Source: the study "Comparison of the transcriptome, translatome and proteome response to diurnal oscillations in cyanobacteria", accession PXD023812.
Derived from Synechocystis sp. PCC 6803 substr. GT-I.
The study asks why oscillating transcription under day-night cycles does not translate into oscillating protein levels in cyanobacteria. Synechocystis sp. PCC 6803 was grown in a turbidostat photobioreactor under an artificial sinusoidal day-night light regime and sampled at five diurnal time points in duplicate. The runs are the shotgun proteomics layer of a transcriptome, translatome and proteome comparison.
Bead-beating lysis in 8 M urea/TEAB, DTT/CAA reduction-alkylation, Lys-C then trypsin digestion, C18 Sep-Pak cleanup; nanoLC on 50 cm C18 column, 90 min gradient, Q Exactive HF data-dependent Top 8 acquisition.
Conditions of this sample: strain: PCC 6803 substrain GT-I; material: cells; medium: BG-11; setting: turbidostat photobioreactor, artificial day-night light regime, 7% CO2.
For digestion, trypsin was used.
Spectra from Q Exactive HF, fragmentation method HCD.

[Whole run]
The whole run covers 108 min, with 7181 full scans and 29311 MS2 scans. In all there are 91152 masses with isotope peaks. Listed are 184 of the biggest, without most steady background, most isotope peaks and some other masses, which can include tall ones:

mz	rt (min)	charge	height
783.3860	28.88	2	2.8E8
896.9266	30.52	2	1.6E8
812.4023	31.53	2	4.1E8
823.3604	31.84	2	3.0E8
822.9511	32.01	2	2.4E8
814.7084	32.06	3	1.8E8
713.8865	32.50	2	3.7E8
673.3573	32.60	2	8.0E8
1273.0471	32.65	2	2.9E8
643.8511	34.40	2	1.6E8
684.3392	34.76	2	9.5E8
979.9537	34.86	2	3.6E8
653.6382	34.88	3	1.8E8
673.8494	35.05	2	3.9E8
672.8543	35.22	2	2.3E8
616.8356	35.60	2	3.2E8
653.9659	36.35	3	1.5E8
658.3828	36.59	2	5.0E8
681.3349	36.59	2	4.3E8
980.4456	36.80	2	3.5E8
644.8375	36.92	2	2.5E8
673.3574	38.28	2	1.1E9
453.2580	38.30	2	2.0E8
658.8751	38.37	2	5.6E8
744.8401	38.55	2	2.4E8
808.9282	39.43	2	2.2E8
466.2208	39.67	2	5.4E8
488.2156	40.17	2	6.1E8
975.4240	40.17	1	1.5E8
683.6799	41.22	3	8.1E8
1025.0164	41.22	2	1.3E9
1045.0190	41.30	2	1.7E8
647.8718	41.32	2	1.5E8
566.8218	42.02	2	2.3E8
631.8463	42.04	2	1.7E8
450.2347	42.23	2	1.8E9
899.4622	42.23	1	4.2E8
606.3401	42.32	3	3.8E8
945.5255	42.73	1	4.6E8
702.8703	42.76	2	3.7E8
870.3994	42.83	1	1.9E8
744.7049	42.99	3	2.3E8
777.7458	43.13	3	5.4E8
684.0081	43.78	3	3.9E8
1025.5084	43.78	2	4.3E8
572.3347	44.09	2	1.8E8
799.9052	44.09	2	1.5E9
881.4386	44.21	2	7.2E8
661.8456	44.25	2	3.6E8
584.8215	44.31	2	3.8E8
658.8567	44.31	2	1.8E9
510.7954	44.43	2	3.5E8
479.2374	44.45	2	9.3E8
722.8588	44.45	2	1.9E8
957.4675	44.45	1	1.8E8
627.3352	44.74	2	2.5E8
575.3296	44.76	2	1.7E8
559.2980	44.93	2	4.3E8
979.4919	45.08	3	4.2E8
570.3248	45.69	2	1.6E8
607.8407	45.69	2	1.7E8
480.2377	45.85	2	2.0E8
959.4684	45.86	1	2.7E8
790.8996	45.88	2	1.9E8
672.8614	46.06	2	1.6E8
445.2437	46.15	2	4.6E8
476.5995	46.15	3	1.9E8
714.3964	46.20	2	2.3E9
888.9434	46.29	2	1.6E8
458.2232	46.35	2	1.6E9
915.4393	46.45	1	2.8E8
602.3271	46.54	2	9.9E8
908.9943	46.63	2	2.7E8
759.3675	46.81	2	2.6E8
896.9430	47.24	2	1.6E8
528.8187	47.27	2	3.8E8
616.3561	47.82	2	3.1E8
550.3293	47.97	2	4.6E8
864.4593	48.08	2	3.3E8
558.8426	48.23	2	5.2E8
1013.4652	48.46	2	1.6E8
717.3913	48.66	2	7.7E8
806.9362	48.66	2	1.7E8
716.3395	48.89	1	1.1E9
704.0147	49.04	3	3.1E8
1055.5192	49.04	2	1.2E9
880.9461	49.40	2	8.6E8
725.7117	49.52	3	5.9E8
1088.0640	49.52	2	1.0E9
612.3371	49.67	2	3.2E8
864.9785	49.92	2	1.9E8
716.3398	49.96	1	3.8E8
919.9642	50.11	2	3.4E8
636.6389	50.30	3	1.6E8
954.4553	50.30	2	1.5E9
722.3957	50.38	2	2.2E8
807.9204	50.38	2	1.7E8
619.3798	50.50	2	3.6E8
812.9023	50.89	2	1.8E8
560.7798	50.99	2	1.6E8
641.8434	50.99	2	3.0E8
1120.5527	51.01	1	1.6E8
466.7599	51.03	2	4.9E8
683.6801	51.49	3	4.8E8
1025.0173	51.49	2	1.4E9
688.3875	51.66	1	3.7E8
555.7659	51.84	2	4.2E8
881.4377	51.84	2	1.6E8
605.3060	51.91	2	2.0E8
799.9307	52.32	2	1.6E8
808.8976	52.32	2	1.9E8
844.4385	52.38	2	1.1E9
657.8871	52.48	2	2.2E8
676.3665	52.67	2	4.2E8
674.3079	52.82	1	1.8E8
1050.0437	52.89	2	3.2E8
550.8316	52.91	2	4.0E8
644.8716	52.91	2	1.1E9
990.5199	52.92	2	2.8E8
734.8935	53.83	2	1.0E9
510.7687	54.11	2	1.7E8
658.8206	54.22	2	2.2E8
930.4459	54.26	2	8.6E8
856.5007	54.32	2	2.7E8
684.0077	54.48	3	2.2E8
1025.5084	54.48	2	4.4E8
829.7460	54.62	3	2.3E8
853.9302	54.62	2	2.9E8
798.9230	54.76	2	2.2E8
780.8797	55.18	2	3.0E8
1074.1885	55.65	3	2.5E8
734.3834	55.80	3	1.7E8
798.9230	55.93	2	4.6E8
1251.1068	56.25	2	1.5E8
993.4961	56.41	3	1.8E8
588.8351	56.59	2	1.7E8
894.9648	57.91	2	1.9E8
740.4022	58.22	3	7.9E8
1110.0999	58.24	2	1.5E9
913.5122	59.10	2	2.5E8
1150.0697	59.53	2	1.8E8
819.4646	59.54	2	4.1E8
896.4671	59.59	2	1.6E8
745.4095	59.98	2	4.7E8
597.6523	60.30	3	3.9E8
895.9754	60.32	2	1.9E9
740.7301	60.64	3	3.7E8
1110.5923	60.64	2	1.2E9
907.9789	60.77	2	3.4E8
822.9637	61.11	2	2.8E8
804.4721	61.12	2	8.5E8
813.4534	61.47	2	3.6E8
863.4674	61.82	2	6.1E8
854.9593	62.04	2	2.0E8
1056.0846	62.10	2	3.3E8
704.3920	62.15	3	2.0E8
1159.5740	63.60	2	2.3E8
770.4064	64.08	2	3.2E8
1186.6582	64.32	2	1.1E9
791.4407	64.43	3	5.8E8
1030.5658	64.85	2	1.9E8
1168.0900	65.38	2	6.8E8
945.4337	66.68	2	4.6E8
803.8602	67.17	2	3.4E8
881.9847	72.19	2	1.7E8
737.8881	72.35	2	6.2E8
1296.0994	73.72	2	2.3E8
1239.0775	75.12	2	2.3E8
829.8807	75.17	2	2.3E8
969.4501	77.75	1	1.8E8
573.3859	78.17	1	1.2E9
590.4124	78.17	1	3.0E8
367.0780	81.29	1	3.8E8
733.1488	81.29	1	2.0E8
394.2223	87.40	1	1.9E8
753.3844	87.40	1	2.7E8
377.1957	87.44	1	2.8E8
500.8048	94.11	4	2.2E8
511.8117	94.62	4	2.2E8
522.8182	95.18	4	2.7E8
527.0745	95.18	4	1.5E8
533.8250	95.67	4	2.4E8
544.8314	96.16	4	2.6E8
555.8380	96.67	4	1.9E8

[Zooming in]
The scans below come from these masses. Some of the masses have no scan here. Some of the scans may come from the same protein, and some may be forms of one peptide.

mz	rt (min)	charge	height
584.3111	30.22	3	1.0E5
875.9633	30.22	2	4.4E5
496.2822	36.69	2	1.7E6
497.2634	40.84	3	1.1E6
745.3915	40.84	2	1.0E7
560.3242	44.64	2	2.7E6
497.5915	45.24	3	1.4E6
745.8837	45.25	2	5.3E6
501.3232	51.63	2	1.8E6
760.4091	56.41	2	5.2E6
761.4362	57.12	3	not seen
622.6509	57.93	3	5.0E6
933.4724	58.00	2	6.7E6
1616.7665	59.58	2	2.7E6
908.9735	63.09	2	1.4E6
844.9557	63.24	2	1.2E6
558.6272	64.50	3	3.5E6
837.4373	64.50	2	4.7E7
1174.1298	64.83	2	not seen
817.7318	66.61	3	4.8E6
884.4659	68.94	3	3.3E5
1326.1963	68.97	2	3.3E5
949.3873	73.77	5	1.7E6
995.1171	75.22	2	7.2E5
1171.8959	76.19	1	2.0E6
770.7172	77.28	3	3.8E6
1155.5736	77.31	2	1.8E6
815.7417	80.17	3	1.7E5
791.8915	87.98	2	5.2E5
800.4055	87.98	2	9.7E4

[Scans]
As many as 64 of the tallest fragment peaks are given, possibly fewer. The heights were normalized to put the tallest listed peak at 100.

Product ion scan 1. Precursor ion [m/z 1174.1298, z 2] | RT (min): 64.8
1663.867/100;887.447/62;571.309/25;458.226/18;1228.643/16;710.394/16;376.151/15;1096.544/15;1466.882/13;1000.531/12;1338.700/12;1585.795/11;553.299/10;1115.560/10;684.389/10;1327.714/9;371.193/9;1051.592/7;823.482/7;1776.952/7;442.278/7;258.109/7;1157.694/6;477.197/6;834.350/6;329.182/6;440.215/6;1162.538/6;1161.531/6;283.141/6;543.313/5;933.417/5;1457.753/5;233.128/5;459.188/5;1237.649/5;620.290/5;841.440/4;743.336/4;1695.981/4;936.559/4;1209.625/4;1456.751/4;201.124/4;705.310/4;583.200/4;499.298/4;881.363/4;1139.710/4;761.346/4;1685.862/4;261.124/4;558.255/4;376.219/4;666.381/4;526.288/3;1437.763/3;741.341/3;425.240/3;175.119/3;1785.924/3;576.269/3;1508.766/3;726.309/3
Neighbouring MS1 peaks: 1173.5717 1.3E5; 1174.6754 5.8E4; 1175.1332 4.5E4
Assignments: 175.119 is y1 | 201.124 is b2 | 258.109 is int. QE | 283.141 is int. NPA | 329.182 is b3 | 371.193 is int. LQE | 440.215 is b4-H2O | 458.226 is b4 | 499.298 is y5 | 543.313 is a5 | 553.299 is b5-H2O | 571.309 is b5 | 666.381 is b6-H2O | 684.389 is b6 | 710.394 is y7 | 823.482 is y8 | 936.559 is y9 | 1051.592 is y10 | 1237.649 is y12 | 1338.700 is y13 | 1437.763 is y14 | 1663.867 is y16 | 1776.952 is y17
ID: SLQELIPEVTADDILPNPAGVR (confidence 99%)

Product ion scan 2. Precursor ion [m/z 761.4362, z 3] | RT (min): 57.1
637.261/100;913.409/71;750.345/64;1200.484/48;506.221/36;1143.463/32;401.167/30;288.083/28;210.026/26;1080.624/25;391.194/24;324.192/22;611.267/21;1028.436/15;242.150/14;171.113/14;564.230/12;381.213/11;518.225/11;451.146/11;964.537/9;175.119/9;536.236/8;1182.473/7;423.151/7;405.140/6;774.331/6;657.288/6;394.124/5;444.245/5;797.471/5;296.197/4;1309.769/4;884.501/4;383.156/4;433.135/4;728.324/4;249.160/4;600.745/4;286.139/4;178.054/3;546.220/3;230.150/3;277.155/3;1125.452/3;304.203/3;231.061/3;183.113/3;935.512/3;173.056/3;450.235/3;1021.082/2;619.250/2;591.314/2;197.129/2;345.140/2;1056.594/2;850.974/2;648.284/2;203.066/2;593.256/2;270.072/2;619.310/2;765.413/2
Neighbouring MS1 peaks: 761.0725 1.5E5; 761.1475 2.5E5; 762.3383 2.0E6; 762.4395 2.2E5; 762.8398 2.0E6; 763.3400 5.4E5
Assignments: 171.113 is b2 | 175.119 is y1 | 242.150 is b3 | 797.471 is y7 | 850.974 is y15++ | 884.501 is y8 | 964.537 is y18++ | 1021.082 is y19++ | 1056.594 is y20++ | 1080.624 is y10 | 1309.769 is y12
ID: GLALGAVDYITKPVSPPILMAR (confidence 90%)

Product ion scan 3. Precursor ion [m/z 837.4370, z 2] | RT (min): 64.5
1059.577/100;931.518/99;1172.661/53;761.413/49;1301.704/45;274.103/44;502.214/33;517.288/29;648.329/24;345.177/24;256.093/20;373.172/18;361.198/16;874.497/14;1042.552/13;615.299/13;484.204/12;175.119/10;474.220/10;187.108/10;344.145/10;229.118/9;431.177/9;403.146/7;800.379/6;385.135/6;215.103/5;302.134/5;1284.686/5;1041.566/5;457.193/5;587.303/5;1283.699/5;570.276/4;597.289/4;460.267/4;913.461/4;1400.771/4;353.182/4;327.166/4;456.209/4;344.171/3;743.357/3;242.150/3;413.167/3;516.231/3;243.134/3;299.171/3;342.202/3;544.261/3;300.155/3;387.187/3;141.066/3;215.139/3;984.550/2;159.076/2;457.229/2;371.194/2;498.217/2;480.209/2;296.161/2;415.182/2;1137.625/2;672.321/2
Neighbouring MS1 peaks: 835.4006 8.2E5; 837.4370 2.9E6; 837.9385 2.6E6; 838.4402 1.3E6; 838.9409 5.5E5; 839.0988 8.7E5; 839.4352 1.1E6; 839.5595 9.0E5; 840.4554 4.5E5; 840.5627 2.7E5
Assignments: 141.066 is b2-H2O | 159.076 is b2 | 175.119 is y1 | 187.108 is int. DV-CO | 215.103 is int. DV | 215.139 is int. EI-CO | 229.118 is int. VE | 242.150 is int. IQ | 243.134 is int. EI | 256.093 is b3-H2O | 274.103 is b3 | 299.171 is int. IQG | 302.134 is int. SDV | 342.202 is int. VEI | 344.145 is int. DVE | 344.171 is y2-NH3 | 345.177 is a4 | 353.182 is int. EIQ-H2O | 361.198 is y2 | 371.194 is int. EIQ | 373.172 is b4 | 431.177 is int. SDVE | 457.229 is int. DVEI | 460.267 is y3 | 474.220 is a5 | 484.204 is b5-H2O | 502.214 is b5 | 517.288 is y4 | 587.303 is a6 | 597.289 is b6-H2O | 615.299 is b6 | 648.329 is y5 | 743.357 is b7 | 761.413 is y6 | 800.379 is b8 | 874.497 is y7 | 913.461 is b9 | 931.518 is y8 | 1042.552 is y9-NH3 | 1059.577 is y9 | 1172.661 is y10 | 1283.699 is y11-H2O | 1284.686 is y11-NH3 | 1301.704 is y11 | 1400.771 is y12
ID: ASDVEIQGILMGVWR (confidence 99%)

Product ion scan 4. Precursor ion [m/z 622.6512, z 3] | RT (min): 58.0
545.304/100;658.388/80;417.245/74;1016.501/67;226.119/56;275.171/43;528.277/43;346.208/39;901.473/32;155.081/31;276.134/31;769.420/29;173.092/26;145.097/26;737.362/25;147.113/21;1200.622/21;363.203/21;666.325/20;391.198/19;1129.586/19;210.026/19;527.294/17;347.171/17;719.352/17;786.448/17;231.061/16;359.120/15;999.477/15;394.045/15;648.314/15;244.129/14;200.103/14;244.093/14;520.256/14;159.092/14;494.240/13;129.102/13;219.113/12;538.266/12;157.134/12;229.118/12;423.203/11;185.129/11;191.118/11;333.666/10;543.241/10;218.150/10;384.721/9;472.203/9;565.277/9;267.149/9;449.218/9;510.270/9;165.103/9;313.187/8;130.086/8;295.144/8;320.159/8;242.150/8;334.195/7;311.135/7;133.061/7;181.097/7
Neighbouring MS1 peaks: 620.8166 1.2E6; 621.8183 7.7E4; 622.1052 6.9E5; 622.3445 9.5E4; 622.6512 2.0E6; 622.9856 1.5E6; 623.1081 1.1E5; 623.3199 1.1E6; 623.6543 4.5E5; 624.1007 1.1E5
Assignments: 129.102 is y1-H2O | 130.086 is y1-NH3 | 145.097 is a2 | 147.113 is y1 | 155.081 is b2-H2O | 157.134 is int. AL-CO | 173.092 is b2 | 185.129 is int. AL | 191.118 is int. AF-CO | 200.103 is int. QA | 218.150 is y2 | 219.113 is int. AF | 226.119 is b3-H2O | 229.118 is int. LD | 231.061 is int. DD | 242.150 is int. QL | 244.093 is int. DQ | 244.129 is b3 | 267.149 is int. FF-CO | 275.171 is y3 | 276.134 is int. FQ | 295.144 is int. FF | 313.187 is int. QAL | 320.159 is int. TAF | 346.208 is y4 | 347.171 is int. FQA | 359.120 is int. DDQ | 363.203 is a4 | 391.198 is b4 | 417.245 is y5 | 423.203 is int. FFQ | 472.203 is int. LDDQ | 494.240 is int. AFFQ | 510.270 is a5 | 520.256 is b5-H2O | 528.277 is y6-NH3 | 538.266 is b5 | 545.304 is y6 | 648.314 is b6-H2O | 658.388 is y7 | 666.325 is b6 | 719.352 is b7-H2O | 737.362 is b7 | 769.420 is y8-NH3 | 786.448 is y8 | 901.473 is y9 | 999.477 is y10-NH3 | 1016.501 is y10 | 1129.586 is y11 | 1200.622 is y12
ID: ATAFFQALDDQLQAAGAK (confidence 99%)

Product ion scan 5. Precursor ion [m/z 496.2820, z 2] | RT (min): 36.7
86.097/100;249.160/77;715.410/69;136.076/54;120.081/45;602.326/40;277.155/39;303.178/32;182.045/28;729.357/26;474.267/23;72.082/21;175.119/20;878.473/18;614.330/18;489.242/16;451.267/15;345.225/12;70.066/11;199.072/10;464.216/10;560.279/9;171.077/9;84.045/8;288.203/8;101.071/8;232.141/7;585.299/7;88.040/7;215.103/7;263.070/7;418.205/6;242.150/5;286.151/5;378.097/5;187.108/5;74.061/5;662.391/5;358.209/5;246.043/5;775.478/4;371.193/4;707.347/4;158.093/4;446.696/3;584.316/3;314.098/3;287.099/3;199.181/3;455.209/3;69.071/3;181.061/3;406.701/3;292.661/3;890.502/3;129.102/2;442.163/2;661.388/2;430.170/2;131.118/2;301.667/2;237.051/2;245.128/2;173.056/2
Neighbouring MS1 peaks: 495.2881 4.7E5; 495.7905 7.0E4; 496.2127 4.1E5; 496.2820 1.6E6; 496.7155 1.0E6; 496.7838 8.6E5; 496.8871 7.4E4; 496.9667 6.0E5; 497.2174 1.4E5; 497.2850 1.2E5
Assignments: 84.045 is immonium E-H2O | 86.097 is immonium L/I | 101.071 is immonium Q | 136.076 is immonium Y | 158.093 is y1-NH3 | 175.119 is y1 | 232.141 is y2 | 242.150 is int. LQ | 249.160 is a2 | 277.155 is b2 | 292.661 is y5-H2O++ | 301.667 is y5++ | 345.225 is y3 | 358.209 is y6++ | 371.193 is int. LQE | 474.267 is y4 | 584.316 is y5-H2O | 585.299 is y5-NH3 | 602.326 is y5 | 715.410 is y6 | 878.473 is y7
ID: IYLQEIGR (confidence 99%)
Likely interfering peptide: DM(ox)DYYLR (2+, m/z 496.21): 263.070 is b2 | 288.203 is y2 | 378.097 is b3 | 451.267 is y3 | 614.330 is y4 | 729.357 is y5

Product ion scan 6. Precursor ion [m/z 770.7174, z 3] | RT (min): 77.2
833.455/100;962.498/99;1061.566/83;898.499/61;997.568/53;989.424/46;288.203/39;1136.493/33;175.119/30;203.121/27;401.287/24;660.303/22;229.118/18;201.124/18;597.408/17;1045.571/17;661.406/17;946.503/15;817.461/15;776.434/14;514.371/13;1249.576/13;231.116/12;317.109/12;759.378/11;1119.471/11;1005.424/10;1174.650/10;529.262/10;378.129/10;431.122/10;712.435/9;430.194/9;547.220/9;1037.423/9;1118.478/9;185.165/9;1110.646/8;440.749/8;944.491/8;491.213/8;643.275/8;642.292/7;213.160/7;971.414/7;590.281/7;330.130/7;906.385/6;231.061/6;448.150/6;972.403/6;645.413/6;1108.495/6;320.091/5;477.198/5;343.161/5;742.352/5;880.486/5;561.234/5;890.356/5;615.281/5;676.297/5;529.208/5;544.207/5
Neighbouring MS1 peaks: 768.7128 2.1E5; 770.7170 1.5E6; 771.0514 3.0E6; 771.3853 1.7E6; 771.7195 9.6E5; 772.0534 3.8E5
Assignments: 175.119 is y1 | 185.165 is int. LV-CO | 201.124 is int. DL-CO | 203.121 is a2 | 213.160 is int. LV | 229.118 is int. DL | 231.061 is int. DD | 231.116 is b2 | 288.203 is y2 | 317.109 is int. SND | 320.091 is int. GDM(ox) | 330.130 is int. VDD | 343.161 is int. NDL | 378.129 is int. DDF | 401.287 is y3 | 430.194 is int. SNDL | 448.150 is int. MSND | 477.198 is int. VDDF | 491.213 is int. DDFI | 514.371 is y4 | 529.208 is b5-H2O | 547.220 is b5 | 597.408 is y5-CH4SO | 642.292 is b6-H2O | 643.275 is b6-NH3 | 660.303 is b6 | 661.406 is y5 | 712.435 is y6-CH4SO | 776.434 is y6 | 833.455 is y7 | 898.499 is y8-CH4SO | 944.491 is y8-H2O | 962.498 is y8 | 971.414 is b9-H2O | 972.403 is b9-NH3 | 989.424 is b9 | 997.568 is y9-CH4SO | 1061.566 is y9 | 1108.495 is a10 | 1110.646 is y10-CH4SO | 1118.478 is b10-H2O | 1119.471 is b10-NH3 | 1136.493 is b10 | 1174.650 is y10 | 1249.576 is b11
ID: VMSNDLVDDFIVEGDM(ox)LILR (confidence 99%)

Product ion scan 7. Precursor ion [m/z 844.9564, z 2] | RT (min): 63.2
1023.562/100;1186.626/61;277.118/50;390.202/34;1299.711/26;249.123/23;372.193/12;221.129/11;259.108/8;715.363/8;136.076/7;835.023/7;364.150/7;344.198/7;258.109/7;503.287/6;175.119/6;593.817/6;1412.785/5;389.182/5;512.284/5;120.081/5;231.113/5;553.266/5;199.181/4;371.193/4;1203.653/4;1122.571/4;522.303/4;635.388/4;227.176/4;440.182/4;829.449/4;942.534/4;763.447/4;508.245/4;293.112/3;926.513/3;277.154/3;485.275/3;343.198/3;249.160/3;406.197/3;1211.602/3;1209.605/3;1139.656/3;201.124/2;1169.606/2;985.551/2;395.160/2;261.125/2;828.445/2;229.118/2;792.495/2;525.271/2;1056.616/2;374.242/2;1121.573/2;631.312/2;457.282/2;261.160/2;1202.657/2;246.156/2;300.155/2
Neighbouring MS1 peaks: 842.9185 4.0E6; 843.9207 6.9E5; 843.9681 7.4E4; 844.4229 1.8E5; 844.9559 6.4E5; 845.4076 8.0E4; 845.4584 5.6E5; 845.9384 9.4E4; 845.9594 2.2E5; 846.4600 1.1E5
Assignments: 120.081 is immonium F | 136.076 is immonium Y | 175.119 is y1 | 199.181 is int. II-CO | 227.176 is int. II | 246.156 is y2 | 249.123 is a2 | 249.160 is int. IY-CO | 259.108 is b2-H2O | 261.125 is int. YP | 261.160 is int. FI | 277.118 is b2 | 277.154 is int. IY | 372.193 is b3-H2O | 374.242 is int. FII | 389.182 is int. PYQ | 390.202 is b3 | 485.275 is b4-H2O | 503.287 is b4 | 512.284 is y8++ | 522.303 is y4 | 593.817 is y9++ | 635.388 is y5 | 763.447 is y6 | 926.513 is y7 | 1023.562 is y8 | 1169.606 is y9-NH3 | 1186.626 is y9 | 1299.711 is y10 | 1412.785 is y11
ID: EFIIYPYQIYLAR (confidence 99%)

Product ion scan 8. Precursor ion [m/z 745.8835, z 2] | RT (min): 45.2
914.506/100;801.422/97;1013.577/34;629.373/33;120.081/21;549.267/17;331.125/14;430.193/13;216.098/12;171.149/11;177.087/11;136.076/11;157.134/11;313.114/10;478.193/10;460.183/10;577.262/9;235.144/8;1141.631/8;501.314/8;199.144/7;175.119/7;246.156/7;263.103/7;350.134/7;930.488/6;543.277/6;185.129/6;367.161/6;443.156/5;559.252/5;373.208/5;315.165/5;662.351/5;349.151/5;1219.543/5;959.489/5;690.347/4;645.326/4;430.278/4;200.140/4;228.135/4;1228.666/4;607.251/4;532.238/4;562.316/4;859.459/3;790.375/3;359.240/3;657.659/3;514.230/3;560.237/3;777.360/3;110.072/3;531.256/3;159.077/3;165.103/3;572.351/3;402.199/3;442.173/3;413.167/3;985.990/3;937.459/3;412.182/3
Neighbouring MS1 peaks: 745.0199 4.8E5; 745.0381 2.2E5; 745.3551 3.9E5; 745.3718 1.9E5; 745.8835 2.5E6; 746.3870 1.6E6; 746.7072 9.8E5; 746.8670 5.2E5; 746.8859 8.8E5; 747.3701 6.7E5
Assignments: 120.081 is immonium F | 157.134 is int. AI-CO | 175.119 is y1 | 185.129 is int. AI | 200.140 is int. QV-CO | 216.098 is int. SQ | 228.135 is int. QV | 246.156 is y2 | 263.103 is b2 | 313.114 is int. N(deam)SQ-H2O | 315.165 is int. SQV | 331.125 is int. N(deam)SQ | 350.134 is b3 | 359.240 is y3 | 430.193 is int. N(deam)SQV | 430.278 is y4 | 460.183 is b4-H2O | 478.193 is b4 | 501.314 is y5 | 549.267 is a5 | 559.252 is b5-H2O | 560.237 is b5-NH3 | 562.316 is y12-H2O++ | 572.351 is y6 | 577.262 is b5 | 629.373 is y7 | 662.351 is a6 | 690.347 is b6 | 801.422 is y9 | 914.506 is y10 | 1013.577 is y11 | 1141.631 is y12 | 1228.666 is y13
ID: FN(deam)SQVLGDGAAAIAR (confidence 98%)

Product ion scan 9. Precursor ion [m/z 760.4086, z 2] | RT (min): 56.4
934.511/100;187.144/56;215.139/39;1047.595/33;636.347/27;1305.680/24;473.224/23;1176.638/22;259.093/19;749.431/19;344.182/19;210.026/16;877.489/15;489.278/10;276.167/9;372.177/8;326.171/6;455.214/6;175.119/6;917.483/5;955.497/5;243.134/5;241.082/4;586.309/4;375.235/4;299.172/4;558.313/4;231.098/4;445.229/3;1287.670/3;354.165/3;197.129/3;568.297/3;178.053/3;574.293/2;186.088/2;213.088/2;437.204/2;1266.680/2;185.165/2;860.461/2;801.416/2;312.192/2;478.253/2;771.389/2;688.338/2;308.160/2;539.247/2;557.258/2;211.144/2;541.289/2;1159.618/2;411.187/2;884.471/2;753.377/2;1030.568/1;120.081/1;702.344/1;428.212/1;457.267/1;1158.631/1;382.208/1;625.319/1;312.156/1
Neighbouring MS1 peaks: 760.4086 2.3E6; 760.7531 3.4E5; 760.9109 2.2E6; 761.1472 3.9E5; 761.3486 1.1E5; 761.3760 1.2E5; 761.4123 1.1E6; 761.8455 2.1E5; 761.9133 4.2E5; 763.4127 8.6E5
Assignments: 120.081 is immonium F | 175.119 is y1 | 186.088 is int. GQ | 187.144 is a2 | 197.129 is b2-H2O | 215.139 is b2 | 231.098 is int. EE-CO | 241.082 is int. EE-H2O | 243.134 is int. LE | 259.093 is int. EE | 276.167 is y2 | 299.172 is int. IGQ | 326.171 is b3-H2O | 344.182 is b3 | 354.165 is int. LEE-H2O | 372.177 is int. LEE | 375.235 is y3 | 428.212 is int. EIGQ | 445.229 is a4 | 455.214 is b4-H2O | 473.224 is b4 | 489.278 is y4 | 558.313 is a5 | 568.297 is b5-H2O | 586.309 is b5 | 625.319 is b6-H2O | 636.347 is y5 | 749.431 is y6 | 753.377 is b7-H2O | 771.389 is b7 | 860.461 is y7-NH3 | 877.489 is y7 | 884.471 is b8 | 917.483 is y8-NH3 | 934.511 is y8 | 1030.568 is y9-NH3 | 1047.595 is y9 | 1158.631 is y10-H2O | 1159.618 is y10-NH3 | 1176.638 is y10 | 1287.670 is y11-H2O | 1305.680 is y11
ID: TLEEIGQIFNVTR (confidence 99%)

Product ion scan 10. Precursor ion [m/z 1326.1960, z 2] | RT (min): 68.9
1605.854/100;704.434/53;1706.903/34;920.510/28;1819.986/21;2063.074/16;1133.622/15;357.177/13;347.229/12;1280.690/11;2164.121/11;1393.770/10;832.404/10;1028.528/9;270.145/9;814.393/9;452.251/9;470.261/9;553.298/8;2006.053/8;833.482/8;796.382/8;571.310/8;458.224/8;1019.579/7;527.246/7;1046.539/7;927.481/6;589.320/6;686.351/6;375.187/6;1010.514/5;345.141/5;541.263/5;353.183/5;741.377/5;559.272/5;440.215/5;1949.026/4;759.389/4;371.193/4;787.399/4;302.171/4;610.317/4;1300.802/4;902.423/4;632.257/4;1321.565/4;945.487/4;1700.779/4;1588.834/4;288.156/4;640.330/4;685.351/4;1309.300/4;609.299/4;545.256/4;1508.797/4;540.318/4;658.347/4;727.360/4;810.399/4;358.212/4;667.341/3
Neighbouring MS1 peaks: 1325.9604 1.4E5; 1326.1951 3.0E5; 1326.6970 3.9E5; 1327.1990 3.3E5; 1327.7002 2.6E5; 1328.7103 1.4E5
Assignments: 270.145 is b3-H2O | 288.156 is b3 | 302.171 is int. SLT | 345.141 is int. TGGE | 347.229 is y3 | 357.177 is b4-H2O | 358.212 is int. PFL | 375.187 is b4 | 470.261 is b5-H2O | 571.310 is b6-H2O | 589.320 is b6 | 685.351 is b8-H2O | 686.351 is int. PDLFNV | 704.434 is y6 | 814.393 is b9-H2O | 832.404 is b9 | 833.482 is y7 | 920.510 is y8 | 927.481 is b10-H2O | 945.487 is b10 | 1019.579 is y9 | 1028.528 is b11-H2O | 1046.539 is b11 | 1133.622 is y10 | 1280.690 is y11 | 1393.770 is y12 | 1508.797 is y13 | 1588.834 is y14-NH3 | 1605.854 is y14 | 1706.903 is y15 | 1819.986 is y16 | 1949.026 is y17 | 2006.053 is y18 | 2063.074 is y19 | 2164.121 is y20
ID: STVSLTGGELTPDLFNVSEPFLTVK (confidence 99%)

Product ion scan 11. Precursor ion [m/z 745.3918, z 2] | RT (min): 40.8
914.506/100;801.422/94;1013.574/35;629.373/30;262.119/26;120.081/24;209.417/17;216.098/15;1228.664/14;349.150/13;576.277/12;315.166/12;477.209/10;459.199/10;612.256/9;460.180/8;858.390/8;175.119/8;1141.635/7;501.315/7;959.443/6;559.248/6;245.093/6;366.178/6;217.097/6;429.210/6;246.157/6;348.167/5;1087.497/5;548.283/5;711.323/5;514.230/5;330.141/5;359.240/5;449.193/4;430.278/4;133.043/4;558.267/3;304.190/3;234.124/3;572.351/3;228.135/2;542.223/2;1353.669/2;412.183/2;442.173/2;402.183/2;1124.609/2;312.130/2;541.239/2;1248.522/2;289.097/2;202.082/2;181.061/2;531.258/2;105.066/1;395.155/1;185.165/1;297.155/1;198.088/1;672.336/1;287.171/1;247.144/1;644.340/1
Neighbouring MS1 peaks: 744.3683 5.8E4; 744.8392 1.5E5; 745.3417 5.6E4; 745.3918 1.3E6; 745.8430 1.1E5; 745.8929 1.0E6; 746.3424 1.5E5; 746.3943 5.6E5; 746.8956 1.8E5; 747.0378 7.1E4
Relative to scan 8, the neutral mass is about 0.98 Da lighter. Shared peaks include that scan's y5, y6, y7, y9, y10, y11, y12 and y13. Shifted by that mass: scan 8's b2 to 262.119, b3 to 349.150, b4 to 477.209, b5 to 576.277.
Assignments: 120.081 is immonium F | 175.119 is y1 | 198.088 is int. SQ-H2O | 202.082 is int. NS | 216.098 is int. SQ | 228.135 is int. QV | 234.124 is a2 | 245.093 is b2-NH3 | 246.157 is y2 | 262.119 is b2 | 297.155 is int. SQV-H2O | 312.130 is int. NSQ-H2O | 315.166 is int. SQV | 330.141 is int. NSQ | 349.150 is b3 | 359.240 is y3 | 429.210 is int. NSQV | 430.278 is y4 | 459.199 is b4-H2O | 460.180 is b4-NH3 | 477.209 is b4 | 501.315 is y5 | 548.283 is a5 | 558.267 is b5-H2O | 559.248 is b5-NH3 | 572.351 is y6 | 576.277 is b5 | 629.373 is y7 | 672.336 is b6-NH3 | 801.422 is y9 | 914.506 is y10 | 1013.574 is y11 | 1124.609 is y12-NH3 | 1141.635 is y12 | 1228.664 is y13
ID: FNSQVLGDGAAAIAR (confidence 99%)

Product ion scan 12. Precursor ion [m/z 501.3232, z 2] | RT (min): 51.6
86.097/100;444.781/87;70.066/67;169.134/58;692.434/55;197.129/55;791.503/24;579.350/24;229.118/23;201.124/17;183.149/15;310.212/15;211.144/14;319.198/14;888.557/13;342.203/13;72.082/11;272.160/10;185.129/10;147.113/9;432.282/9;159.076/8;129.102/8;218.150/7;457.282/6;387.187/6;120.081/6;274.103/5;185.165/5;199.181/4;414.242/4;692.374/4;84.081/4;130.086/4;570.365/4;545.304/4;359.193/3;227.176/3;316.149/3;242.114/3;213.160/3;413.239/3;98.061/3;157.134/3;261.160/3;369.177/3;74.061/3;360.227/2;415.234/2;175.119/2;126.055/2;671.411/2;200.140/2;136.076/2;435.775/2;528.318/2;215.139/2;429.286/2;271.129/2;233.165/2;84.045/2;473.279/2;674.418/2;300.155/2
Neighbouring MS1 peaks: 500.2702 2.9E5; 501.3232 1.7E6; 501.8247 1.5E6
Assignments: 70.066 is immonium P | 72.082 is immonium V | 74.061 is immonium T | 84.081 is immonium K-NH3 | 86.097 is immonium L/I | 120.081 is immonium F | 129.102 is y1-H2O | 130.086 is y1-NH3 | 147.113 is y1 | 169.134 is int. PV-CO | 183.149 is a2 | 185.165 is int. VI-CO | 197.129 is int. PV | 200.140 is y2-H2O | 201.124 is y2-NH3 | 211.144 is b2 | 213.160 is int. VI | 215.139 is int. LT | 218.150 is y2 | 233.165 is int. IF-CO | 261.160 is int. IF | 310.212 is b3 | 319.198 is y3 | 360.227 is int. VIF | 432.282 is y4 | 435.775 is y8-H2O++ | 444.781 is y8++ | 457.282 is int. PVIF | 570.365 is b5 | 579.350 is y5 | 671.411 is int. PVIFLT | 674.418 is y6-H2O | 692.434 is y6 | 791.503 is y7 | 888.557 is y8
ID: IPVIFLTAK (confidence 99%)

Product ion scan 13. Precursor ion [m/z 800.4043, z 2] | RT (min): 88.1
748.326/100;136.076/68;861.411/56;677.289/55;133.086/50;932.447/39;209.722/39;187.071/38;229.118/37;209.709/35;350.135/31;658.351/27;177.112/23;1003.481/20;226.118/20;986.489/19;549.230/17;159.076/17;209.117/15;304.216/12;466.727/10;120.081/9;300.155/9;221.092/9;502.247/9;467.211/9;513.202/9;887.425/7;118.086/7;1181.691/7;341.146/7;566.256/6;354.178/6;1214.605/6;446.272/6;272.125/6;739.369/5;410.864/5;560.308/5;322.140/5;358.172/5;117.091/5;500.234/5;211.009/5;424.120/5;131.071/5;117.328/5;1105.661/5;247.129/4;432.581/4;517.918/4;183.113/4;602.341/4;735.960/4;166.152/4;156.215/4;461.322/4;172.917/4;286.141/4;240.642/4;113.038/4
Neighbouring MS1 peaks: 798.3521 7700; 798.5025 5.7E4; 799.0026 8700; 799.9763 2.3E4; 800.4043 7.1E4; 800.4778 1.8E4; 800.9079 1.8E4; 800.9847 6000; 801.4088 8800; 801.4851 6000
Assignments: 118.086 is y1 | 136.076 is immonium Y | 159.076 is int. GE-CO | 187.071 is int. GE | 221.092 is int. YG | 226.118 is b2 | 229.118 is y2-H2O | 247.129 is y2 | 286.141 is y3-H2O | 341.146 is b3 | 350.135 is int. YGE | 354.178 is int. PQQ | 467.211 is y4 | 549.230 is b5-NH3 | 566.256 is b5 | 677.289 is b6-NH3 | 748.326 is b7-NH3 | 861.411 is b8-NH3 | 932.447 is b9-NH3 | 1003.481 is b10-NH3
ID: QPDPQQAIAALYGEV (confidence 90%)

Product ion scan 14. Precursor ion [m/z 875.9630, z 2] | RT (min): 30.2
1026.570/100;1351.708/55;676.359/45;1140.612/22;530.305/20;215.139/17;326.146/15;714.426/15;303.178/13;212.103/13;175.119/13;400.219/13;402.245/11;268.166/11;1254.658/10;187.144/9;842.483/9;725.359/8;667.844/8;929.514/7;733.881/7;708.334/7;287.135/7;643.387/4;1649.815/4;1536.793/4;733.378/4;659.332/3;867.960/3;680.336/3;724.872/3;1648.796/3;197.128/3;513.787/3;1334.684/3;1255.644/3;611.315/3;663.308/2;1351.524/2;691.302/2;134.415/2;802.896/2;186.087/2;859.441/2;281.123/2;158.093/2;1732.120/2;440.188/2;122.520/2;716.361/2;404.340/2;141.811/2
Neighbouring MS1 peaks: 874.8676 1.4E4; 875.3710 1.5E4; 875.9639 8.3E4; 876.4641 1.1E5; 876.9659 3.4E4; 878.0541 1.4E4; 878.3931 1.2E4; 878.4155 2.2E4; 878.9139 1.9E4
Assignments: 158.093 is y1-NH3 | 175.119 is y1 | 186.087 is int. AN | 187.144 is a2 | 197.128 is b2-H2O | 212.103 is int. NP | 215.139 is b2 | 268.166 is b3-H2O | 287.135 is int. TAN | 303.178 is y2 | 326.146 is int. NPN | 400.219 is b4 | 402.245 is y3 | 440.188 is int. NPNN | 513.787 is y9++ | 530.305 is y4 | 611.315 is b6 | 643.387 is y5 | 667.844 is y12-NH3++ | 676.359 is y12++ | 708.334 is b7-NH3 | 714.426 is y6 | 724.872 is y13-NH3++ | 725.359 is b7 | 733.378 is y13++ | 842.483 is y7 | 929.514 is y8 | 1026.570 is y9 | 1140.612 is y10 | 1254.658 is y11 | 1334.684 is y12-NH3 | 1351.708 is y12 | 1536.793 is y14
ID: ITANPNNPSQAIQVQR (confidence 99%)

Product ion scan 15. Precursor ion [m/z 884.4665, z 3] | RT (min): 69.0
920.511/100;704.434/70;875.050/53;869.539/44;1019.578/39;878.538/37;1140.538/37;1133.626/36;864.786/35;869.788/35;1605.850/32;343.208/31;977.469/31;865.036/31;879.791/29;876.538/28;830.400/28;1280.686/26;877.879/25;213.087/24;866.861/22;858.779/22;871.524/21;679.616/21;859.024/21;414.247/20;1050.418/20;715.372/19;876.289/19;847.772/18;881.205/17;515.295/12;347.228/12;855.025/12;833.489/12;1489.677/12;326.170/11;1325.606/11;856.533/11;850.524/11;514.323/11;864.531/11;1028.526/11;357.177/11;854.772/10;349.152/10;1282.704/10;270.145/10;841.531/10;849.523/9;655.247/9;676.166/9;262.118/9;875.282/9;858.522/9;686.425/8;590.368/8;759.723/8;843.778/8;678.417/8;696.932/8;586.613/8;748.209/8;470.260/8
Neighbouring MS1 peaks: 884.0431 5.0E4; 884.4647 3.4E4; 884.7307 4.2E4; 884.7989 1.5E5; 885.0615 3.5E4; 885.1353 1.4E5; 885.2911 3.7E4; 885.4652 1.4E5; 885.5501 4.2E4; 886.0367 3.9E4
The same neutral mass as scan 10, at another charge and at about the same time. Recurring here: scan 10's y3, y6, y7, y8, y9, y10, y11 and y14.
Assignments: 270.145 is b3-H2O | 326.170 is int. PDL | 347.228 is y3 | 357.177 is b4-H2O | 470.260 is b5-H2O | 686.425 is y6-H2O | 704.434 is y6 | 833.489 is y7 | 920.511 is y8 | 1019.578 is y9 | 1028.526 is b11-H2O | 1133.626 is y10 | 1280.686 is y11 | 1605.850 is y14
ID: STVSLTGGELTPDLFNVSEPFLTVK (confidence 90%)

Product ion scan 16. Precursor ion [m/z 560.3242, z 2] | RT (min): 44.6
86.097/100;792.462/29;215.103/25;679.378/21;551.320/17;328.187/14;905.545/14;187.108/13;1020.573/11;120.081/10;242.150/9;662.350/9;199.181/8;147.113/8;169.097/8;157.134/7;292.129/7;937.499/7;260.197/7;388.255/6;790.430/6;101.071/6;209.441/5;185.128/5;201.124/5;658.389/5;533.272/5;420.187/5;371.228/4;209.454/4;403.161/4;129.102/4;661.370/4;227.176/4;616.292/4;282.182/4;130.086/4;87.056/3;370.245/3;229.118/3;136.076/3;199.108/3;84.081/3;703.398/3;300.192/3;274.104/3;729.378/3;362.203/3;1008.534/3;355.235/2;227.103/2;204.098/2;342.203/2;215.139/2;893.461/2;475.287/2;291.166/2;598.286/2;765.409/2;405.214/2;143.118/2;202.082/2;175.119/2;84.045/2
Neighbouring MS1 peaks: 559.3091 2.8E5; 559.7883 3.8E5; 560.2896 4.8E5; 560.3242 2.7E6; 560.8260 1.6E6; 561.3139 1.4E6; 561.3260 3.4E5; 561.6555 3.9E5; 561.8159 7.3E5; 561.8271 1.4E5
Assignments: 84.045 is immonium Q-NH3 | 84.081 is immonium K-NH3 | 86.097 is immonium L/I | 101.071 is immonium Q | 129.102 is y1-H2O | 130.086 is y1-NH3 | 136.076 is immonium Y | 147.113 is y1 | 187.108 is a2 | 199.181 is int. IL-CO | 201.124 is int. DI-CO | 215.103 is b2 | 227.176 is int. IL | 229.118 is int. DI | 242.150 is int. LQ | 260.197 is y2 | 292.129 is int. QY | 300.192 is a3 | 328.187 is b3 | 342.203 is int. DIL | 355.235 is int. ILQ | 370.245 is y3-H2O | 371.228 is y3-NH3 | 388.255 is y3 | 405.214 is int. LQY | 420.187 is int. QYQ | 533.272 is int. LQYQ | 551.320 is y4 | 662.350 is y5-NH3 | 679.378 is y5 | 792.462 is y6 | 905.545 is y7 | 1020.573 is y8
ID: VDILQYQIK (confidence 99%)

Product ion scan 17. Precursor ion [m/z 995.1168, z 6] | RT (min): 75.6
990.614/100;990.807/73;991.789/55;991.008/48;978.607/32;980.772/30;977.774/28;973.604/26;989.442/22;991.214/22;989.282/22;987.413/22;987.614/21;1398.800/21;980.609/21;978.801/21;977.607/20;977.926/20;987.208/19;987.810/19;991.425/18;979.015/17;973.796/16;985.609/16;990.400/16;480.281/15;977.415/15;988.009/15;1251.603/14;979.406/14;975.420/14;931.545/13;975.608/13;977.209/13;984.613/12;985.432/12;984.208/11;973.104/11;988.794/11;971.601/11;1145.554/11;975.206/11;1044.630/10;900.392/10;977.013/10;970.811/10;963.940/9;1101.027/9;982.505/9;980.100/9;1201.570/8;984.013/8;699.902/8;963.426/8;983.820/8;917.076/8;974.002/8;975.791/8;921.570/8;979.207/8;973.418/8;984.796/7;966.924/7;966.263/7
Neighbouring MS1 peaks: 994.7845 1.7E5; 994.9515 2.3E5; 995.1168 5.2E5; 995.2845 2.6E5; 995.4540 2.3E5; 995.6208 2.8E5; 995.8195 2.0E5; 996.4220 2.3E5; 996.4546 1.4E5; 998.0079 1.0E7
Assignments: nothing assigned
ID: none found

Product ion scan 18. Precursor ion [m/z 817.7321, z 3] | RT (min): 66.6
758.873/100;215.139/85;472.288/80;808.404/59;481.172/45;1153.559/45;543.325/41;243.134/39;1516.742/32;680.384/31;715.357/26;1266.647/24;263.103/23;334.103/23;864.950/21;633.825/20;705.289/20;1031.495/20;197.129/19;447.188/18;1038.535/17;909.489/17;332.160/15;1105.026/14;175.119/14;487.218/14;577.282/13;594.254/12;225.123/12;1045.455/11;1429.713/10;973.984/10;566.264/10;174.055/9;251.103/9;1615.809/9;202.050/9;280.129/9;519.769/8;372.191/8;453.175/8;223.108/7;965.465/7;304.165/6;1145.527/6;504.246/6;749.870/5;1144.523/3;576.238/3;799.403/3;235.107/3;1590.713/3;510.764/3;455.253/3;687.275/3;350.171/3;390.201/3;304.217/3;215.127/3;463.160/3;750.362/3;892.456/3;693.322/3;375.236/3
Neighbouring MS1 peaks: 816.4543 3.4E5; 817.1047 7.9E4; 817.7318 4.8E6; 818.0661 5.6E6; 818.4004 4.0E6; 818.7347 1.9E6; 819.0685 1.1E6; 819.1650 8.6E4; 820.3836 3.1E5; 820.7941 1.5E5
Assignments: 175.119 is y1 | 215.139 is a2 | 223.108 is int. SY-CO | 225.123 is b2-H2O | 235.107 is int. FD-CO | 243.134 is b2 | 251.103 is int. SY | 263.103 is int. FD | 304.165 is int. W(diox)L-CO | 332.160 is int. W(diox)L | 334.103 is int. DW(diox) | 350.171 is int. VSY | 372.191 is b3-H2O | 375.236 is y3 | 390.201 is b3 | 447.188 is int. DW(diox)L | 455.253 is y8++ | 472.288 is y4 | 481.172 is int. FDW(diox) | 487.218 is b4-H2O | 510.764 is y9-H2O++ | 519.769 is y9++ | 543.325 is y5 | 577.282 is y10++ | 594.254 is int. LFDW(diox) | 633.825 is y11++ | 680.384 is y6 | 705.289 is b5-H2O | 715.357 is y12++ | 749.870 is y13-H2O++ | 750.362 is y13-NH3++ | 758.873 is y13++ | 799.403 is y14-H2O++ | 808.404 is y14++ | 864.950 is y15++ | 892.456 is y8-NH3 | 909.489 is y8 | 965.465 is y16-NH3++ | 973.984 is y16++ | 1031.495 is y17++ | 1038.535 is y9 | 1105.026 is y18++ | 1153.559 is y10 | 1266.647 is y11 | 1429.713 is y12 | 1516.742 is y13 | 1615.809 is y14
ID: ELFDW(diox)LVSYIDETQHAPSIR (confidence 90%)

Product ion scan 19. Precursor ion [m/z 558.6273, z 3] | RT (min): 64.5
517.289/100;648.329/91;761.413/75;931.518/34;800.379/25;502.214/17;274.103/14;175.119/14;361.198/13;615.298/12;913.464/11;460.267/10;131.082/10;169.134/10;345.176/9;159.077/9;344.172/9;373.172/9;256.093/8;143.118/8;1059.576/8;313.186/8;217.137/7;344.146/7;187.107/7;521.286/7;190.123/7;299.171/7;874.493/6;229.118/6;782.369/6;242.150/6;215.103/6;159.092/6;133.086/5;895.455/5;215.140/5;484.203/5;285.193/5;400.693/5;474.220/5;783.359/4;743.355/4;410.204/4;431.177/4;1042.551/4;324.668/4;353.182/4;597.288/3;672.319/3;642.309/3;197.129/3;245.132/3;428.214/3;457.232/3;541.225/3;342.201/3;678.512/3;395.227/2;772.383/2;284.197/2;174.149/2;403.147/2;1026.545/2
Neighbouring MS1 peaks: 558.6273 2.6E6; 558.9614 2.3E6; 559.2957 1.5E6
The same neutral mass as scan 3, at another charge and at about the same time. Recurring here: scan 3's y2, y3, y4, y5, y6, y7, y8 and y9.
Assignments: 131.082 is a2 | 159.077 is b2 | 159.092 is immonium W | 175.119 is y1 | 187.107 is int. DV-CO | 215.103 is int. DV | 217.137 is int. LM-CO | 229.118 is int. VE | 242.150 is int. IQ | 245.132 is int. LM | 256.093 is b3-H2O | 274.103 is b3 | 284.197 is int. GIL | 299.171 is int. IQG | 324.668 is y5++ | 342.201 is int. VEI | 344.146 is int. DVE | 344.172 is y2-NH3 | 345.176 is a4 | 361.198 is y2 | 373.172 is b4 | 428.214 is int. EIQG | 431.177 is int. SDVE | 457.232 is int. DVEI | 460.267 is y3 | 474.220 is a5 | 484.203 is b5-H2O | 502.214 is b5 | 517.289 is y4 | 597.288 is b6-H2O | 615.298 is b6 | 648.329 is y5 | 743.355 is b7 | 761.413 is y6 | 772.383 is a8 | 782.369 is b8-H2O | 783.359 is b8-NH3 | 800.379 is b8 | 874.493 is y7 | 895.455 is b9-H2O | 913.464 is b9 | 931.518 is y8 | 1026.545 is b10 | 1042.551 is y9-NH3 | 1059.576 is y9
ID: ASDVEIQGILMGVWR (confidence 99%)

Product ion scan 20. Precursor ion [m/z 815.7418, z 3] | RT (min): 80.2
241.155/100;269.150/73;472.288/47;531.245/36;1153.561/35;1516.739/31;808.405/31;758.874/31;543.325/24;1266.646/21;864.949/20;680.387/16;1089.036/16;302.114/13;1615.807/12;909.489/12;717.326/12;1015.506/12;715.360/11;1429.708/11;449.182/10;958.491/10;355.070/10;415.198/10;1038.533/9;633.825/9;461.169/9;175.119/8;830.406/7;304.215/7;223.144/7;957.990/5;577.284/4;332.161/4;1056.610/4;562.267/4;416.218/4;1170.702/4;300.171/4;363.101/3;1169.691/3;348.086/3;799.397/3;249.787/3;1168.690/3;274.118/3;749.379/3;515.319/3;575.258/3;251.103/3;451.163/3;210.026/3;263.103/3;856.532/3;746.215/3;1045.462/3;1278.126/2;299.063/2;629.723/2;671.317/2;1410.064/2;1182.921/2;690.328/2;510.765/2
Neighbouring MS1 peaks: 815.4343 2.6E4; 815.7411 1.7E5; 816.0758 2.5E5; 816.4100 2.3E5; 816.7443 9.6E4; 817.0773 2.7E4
Relative to scan 18, this peptide measures about 5.97 Da lighter. Recurring here: that scan's y11++, y12, y12++, y13, y13++, y14, y14++ and y15++.
Assignments: 175.119 is y1 | 241.155 is a2 | 251.103 is int. SY | 263.103 is int. FD | 269.150 is b2 | 274.118 is int. DW-CO | 300.171 is int. WL | 302.114 is int. DW | 415.198 is int. DWL | 416.218 is b3 | 449.182 is int. FDW | 472.288 is y4 | 510.765 is y9-H2O++ | 531.245 is b4 | 543.325 is y5 | 562.267 is int. LFDW | 577.284 is y10++ | 633.825 is y11++ | 680.387 is y6 | 715.360 is y12++ | 717.326 is b5 | 758.874 is y13++ | 799.397 is y14-H2O++ | 808.405 is y14++ | 830.406 is b6 | 864.949 is y15++ | 909.489 is y8 | 957.990 is y16++ | 958.491 is y16++ iso1 | 1015.506 is y17++ | 1038.533 is y9 | 1089.036 is y18++ | 1153.561 is y10 | 1266.646 is y11 | 1429.708 is y12 | 1516.739 is y13 | 1615.807 is y14
ID: (+26)-ELFDWLVSYIDETQHAPSIR (confidence 90%)

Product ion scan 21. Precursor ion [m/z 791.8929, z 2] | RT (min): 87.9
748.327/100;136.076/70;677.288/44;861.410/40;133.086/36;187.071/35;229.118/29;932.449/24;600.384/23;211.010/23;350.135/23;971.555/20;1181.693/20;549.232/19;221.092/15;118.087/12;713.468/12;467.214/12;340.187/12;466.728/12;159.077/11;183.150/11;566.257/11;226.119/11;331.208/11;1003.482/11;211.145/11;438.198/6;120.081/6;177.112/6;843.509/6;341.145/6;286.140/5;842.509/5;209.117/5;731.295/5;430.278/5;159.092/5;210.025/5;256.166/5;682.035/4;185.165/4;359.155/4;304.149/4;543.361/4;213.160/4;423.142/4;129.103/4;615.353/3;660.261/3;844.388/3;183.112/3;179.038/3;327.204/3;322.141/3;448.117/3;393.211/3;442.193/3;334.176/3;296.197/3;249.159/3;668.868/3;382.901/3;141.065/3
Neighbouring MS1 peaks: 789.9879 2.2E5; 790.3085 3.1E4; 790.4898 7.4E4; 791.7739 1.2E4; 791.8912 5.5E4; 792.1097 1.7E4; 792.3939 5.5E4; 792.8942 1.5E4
Against scan 13, this peptide measures about 17.02 Da lighter. The peaks in common include scan 13's y1 and y4. Moved by the same mass: that scan's b5 to 549.232.
Assignments: 118.087 is y1 | 136.076 is immonium Y | 159.077 is int. GE-CO | 187.071 is int. GE | 221.092 is int. YG | 226.119 is int. PQ | 229.118 is y2-H2O | 256.166 is int. AIA | 286.140 is y3-H2O | 304.149 is y3 | 327.204 is int. AIAA | 334.176 is int. LYG | 341.145 is int. DPQ | 350.135 is int. YGE | 438.198 is int. PDPQ | 467.214 is y4 | 549.232 is b5 | 566.257 is int. PDPQQ | 660.261 is b6-NH3 | 677.288 is b6 | 731.295 is b7-NH3 | 748.327 is b7 | 844.388 is b8-NH3 | 861.410 is b8 | 932.449 is b9 | 1003.482 is b10
ID: (pyro)-QPDPQQAIAALYGEV (confidence 99%)

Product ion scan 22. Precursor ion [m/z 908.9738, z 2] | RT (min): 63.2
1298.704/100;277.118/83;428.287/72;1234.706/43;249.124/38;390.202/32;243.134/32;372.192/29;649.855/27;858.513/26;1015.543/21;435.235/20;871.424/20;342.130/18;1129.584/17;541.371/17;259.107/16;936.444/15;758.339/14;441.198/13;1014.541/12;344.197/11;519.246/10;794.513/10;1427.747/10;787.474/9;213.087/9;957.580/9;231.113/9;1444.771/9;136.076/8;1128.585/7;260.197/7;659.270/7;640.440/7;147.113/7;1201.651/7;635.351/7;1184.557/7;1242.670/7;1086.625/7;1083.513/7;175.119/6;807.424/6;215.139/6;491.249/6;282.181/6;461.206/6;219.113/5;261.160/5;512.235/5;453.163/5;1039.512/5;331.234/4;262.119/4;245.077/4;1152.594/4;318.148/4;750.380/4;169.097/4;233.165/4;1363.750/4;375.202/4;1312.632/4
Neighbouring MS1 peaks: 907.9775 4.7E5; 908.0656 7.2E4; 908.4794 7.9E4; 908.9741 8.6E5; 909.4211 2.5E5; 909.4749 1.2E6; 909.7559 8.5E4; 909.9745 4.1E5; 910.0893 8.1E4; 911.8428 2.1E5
Assignments: 147.113 is y1 | 169.097 is int. PA | 213.087 is int. PD | 215.139 is int. LE-CO | 233.165 is int. FL-CO | 243.134 is int. LE | 245.077 is int. DE | 249.124 is a2 | 259.107 is b2-H2O | 260.197 is y2 | 261.160 is int. FL | 277.118 is b2 | 282.181 is int. LPA | 318.148 is int. VAM(ox) | 331.234 is y3 | 342.130 is int. EPD | 372.192 is b3-H2O | 390.202 is b3 | 428.287 is y4 | 441.198 is int. PDEV | 491.249 is a4 | 512.235 is int. PDEVA | 519.246 is b4 | 541.371 is y5 | 640.440 is y6 | 649.855 is y12++ | 659.270 is int. PDEVAM(ox) | 787.474 is y7 | 794.513 is y8-CH4SO | 858.513 is y8 | 957.580 is y9 | 1086.625 is y10 | 1201.651 is y11 | 1234.706 is y12-CH4SO | 1298.704 is y12 | 1363.750 is y13-CH4SO | 1427.747 is y13
ID: EFLEPDEVAM(ox)VLPALK (confidence 99%)

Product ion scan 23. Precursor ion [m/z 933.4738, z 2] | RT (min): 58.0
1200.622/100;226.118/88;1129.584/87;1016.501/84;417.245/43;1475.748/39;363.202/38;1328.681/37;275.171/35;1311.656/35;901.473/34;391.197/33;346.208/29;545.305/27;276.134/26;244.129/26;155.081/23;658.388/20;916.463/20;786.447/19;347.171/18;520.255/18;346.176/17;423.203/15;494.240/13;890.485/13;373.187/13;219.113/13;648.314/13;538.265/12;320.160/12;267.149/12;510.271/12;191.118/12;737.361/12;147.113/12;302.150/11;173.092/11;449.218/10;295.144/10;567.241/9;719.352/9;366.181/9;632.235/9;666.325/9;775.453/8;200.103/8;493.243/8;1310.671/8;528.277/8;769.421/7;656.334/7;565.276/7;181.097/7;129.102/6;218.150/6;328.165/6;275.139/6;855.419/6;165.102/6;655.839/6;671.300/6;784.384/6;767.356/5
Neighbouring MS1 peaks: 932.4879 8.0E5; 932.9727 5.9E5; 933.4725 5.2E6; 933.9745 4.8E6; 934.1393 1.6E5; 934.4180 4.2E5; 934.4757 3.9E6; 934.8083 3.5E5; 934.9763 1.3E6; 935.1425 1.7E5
Same neutral mass as scan 4, in a different charge state and at about the same time. Recurring here: that scan's y5, y6, y7, y8, y9, y10, y11 and y12.
Assignments: 129.102 is y1-H2O | 147.113 is y1 | 155.081 is b2-H2O | 173.092 is b2 | 191.118 is int. AF-CO | 200.103 is int. QA | 218.150 is y2 | 219.113 is int. AF | 226.118 is b3-H2O | 244.129 is b3 | 267.149 is int. FF-CO | 275.171 is y3 | 276.134 is int. FQ | 295.144 is int. FF | 302.150 is int. TAF-H2O | 320.160 is int. TAF | 346.208 is y4 | 347.171 is int. FQA | 363.202 is a4 | 366.181 is int. AFF | 373.187 is b4-H2O | 391.197 is b4 | 417.245 is y5 | 423.203 is int. FFQ | 494.240 is int. AFFQ | 510.271 is a5 | 520.255 is b5-H2O | 528.277 is y6-NH3 | 538.265 is b5 | 545.305 is y6 | 648.314 is b6-H2O | 655.839 is y13-H2O++ | 656.334 is y13-NH3++ | 658.388 is y7 | 666.325 is b6 | 719.352 is b7-H2O | 737.361 is b7 | 769.421 is y8-NH3 | 786.447 is y8 | 901.473 is y9 | 1016.501 is y10 | 1129.584 is y11 | 1200.622 is y12 | 1310.671 is y13-H2O | 1311.656 is y13-NH3 | 1328.681 is y13 | 1475.748 is y14
ID: ATAFFQALDDQLQAAGAK (confidence 99%)

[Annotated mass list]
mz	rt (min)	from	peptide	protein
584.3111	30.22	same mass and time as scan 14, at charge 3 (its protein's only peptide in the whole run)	ITANPNNPSQAIQVQR	Slr2015 protein (P73235) (rests on one peptide)
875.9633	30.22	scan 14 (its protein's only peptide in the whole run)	ITANPNNPSQAIQVQR	Slr2015 protein (P73235) (rests on one peptide)
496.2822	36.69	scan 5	IYLQEIGR	sigA
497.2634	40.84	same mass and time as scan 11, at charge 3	FNSQVLGDGAAAIAR	pepA
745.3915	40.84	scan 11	FNSQVLGDGAAAIAR	pepA
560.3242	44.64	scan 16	VDILQYQIK	trpC
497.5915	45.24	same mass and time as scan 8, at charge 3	FN(deam)SQVLGDGAAAIAR	pepA
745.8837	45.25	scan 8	FN(deam)SQVLGDGAAAIAR	pepA
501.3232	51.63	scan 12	IPVIFLTAK	Regulatory components of sensory transduction system (P73928)
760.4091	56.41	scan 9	TLEEIGQIFNVTR	sigA
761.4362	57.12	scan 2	GLALGAVDYITKPVSPPILMAR	Regulatory components of sensory transduction system (P73928)
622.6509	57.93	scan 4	ATAFFQALDDQLQAAGAK	Slr0645 protein (Q55727)
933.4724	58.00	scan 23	ATAFFQALDDQLQAAGAK	Slr0645 protein (Q55727)
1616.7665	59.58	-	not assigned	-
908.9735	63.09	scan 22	EFLEPDEVAM(ox)VLPALK	Slr0149 protein (P74448)
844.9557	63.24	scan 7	EFIIYPYQIYLAR	trpC
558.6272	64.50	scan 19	ASDVEIQGILMGVWR	lexA
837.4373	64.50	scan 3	ASDVEIQGILMGVWR	lexA
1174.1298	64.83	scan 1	SLQELIPEVTADDILPNPAGVR	Sll1495 protein (P74590)
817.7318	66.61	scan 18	ELFDW(diox)LVSYIDETQHAPSIR	lexA
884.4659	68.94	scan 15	STVSLTGGELTPDLFNVSEPFLTVK	Sll0443 protein (P74685)
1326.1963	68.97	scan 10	STVSLTGGELTPDLFNVSEPFLTVK	Sll0443 protein (P74685)
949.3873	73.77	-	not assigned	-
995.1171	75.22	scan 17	not assigned	-
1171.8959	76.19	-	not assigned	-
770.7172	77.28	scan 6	VMSNDLVDDFIVEGDM(ox)LILR	lexA
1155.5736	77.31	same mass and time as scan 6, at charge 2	VMSNDLVDDFIVEGDM(ox)LILR	lexA
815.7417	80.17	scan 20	(+26)-ELFDWLVSYIDETQHAPSIR	lexA
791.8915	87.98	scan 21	(pyro)-QPDPQQAIAALYGEV	trpC
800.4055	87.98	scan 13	QPDPQQAIAALYGEV	trpC

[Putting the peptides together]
- Scans 2 and 12: 2 peptides of Regulatory components of sensory transduction system (slr2100, P73928). These scans cover residues 85-93 and 102-123 of its 368 residues.
- Scans 3, 6, 18, 19 and 20: 3 peptides of Transcription regulator LexA (lexA, P73722). These scans cover residues 10-29, 114-133 and 184-198 of its 203 residues.
- Scans 5 and 9: 2 peptides of RNA polymerase sigma factor SigA (sigA, P74565). These scans cover residues 75-82 and 385-397 of its 425 residues.
- Scans 7, 13, 16 and 21: 3 peptides of Indole-3-glycerol phosphate synthase (trpC, Q55508). These scans cover residues 14-22, 147-159 and 281-295 of its 295 residues.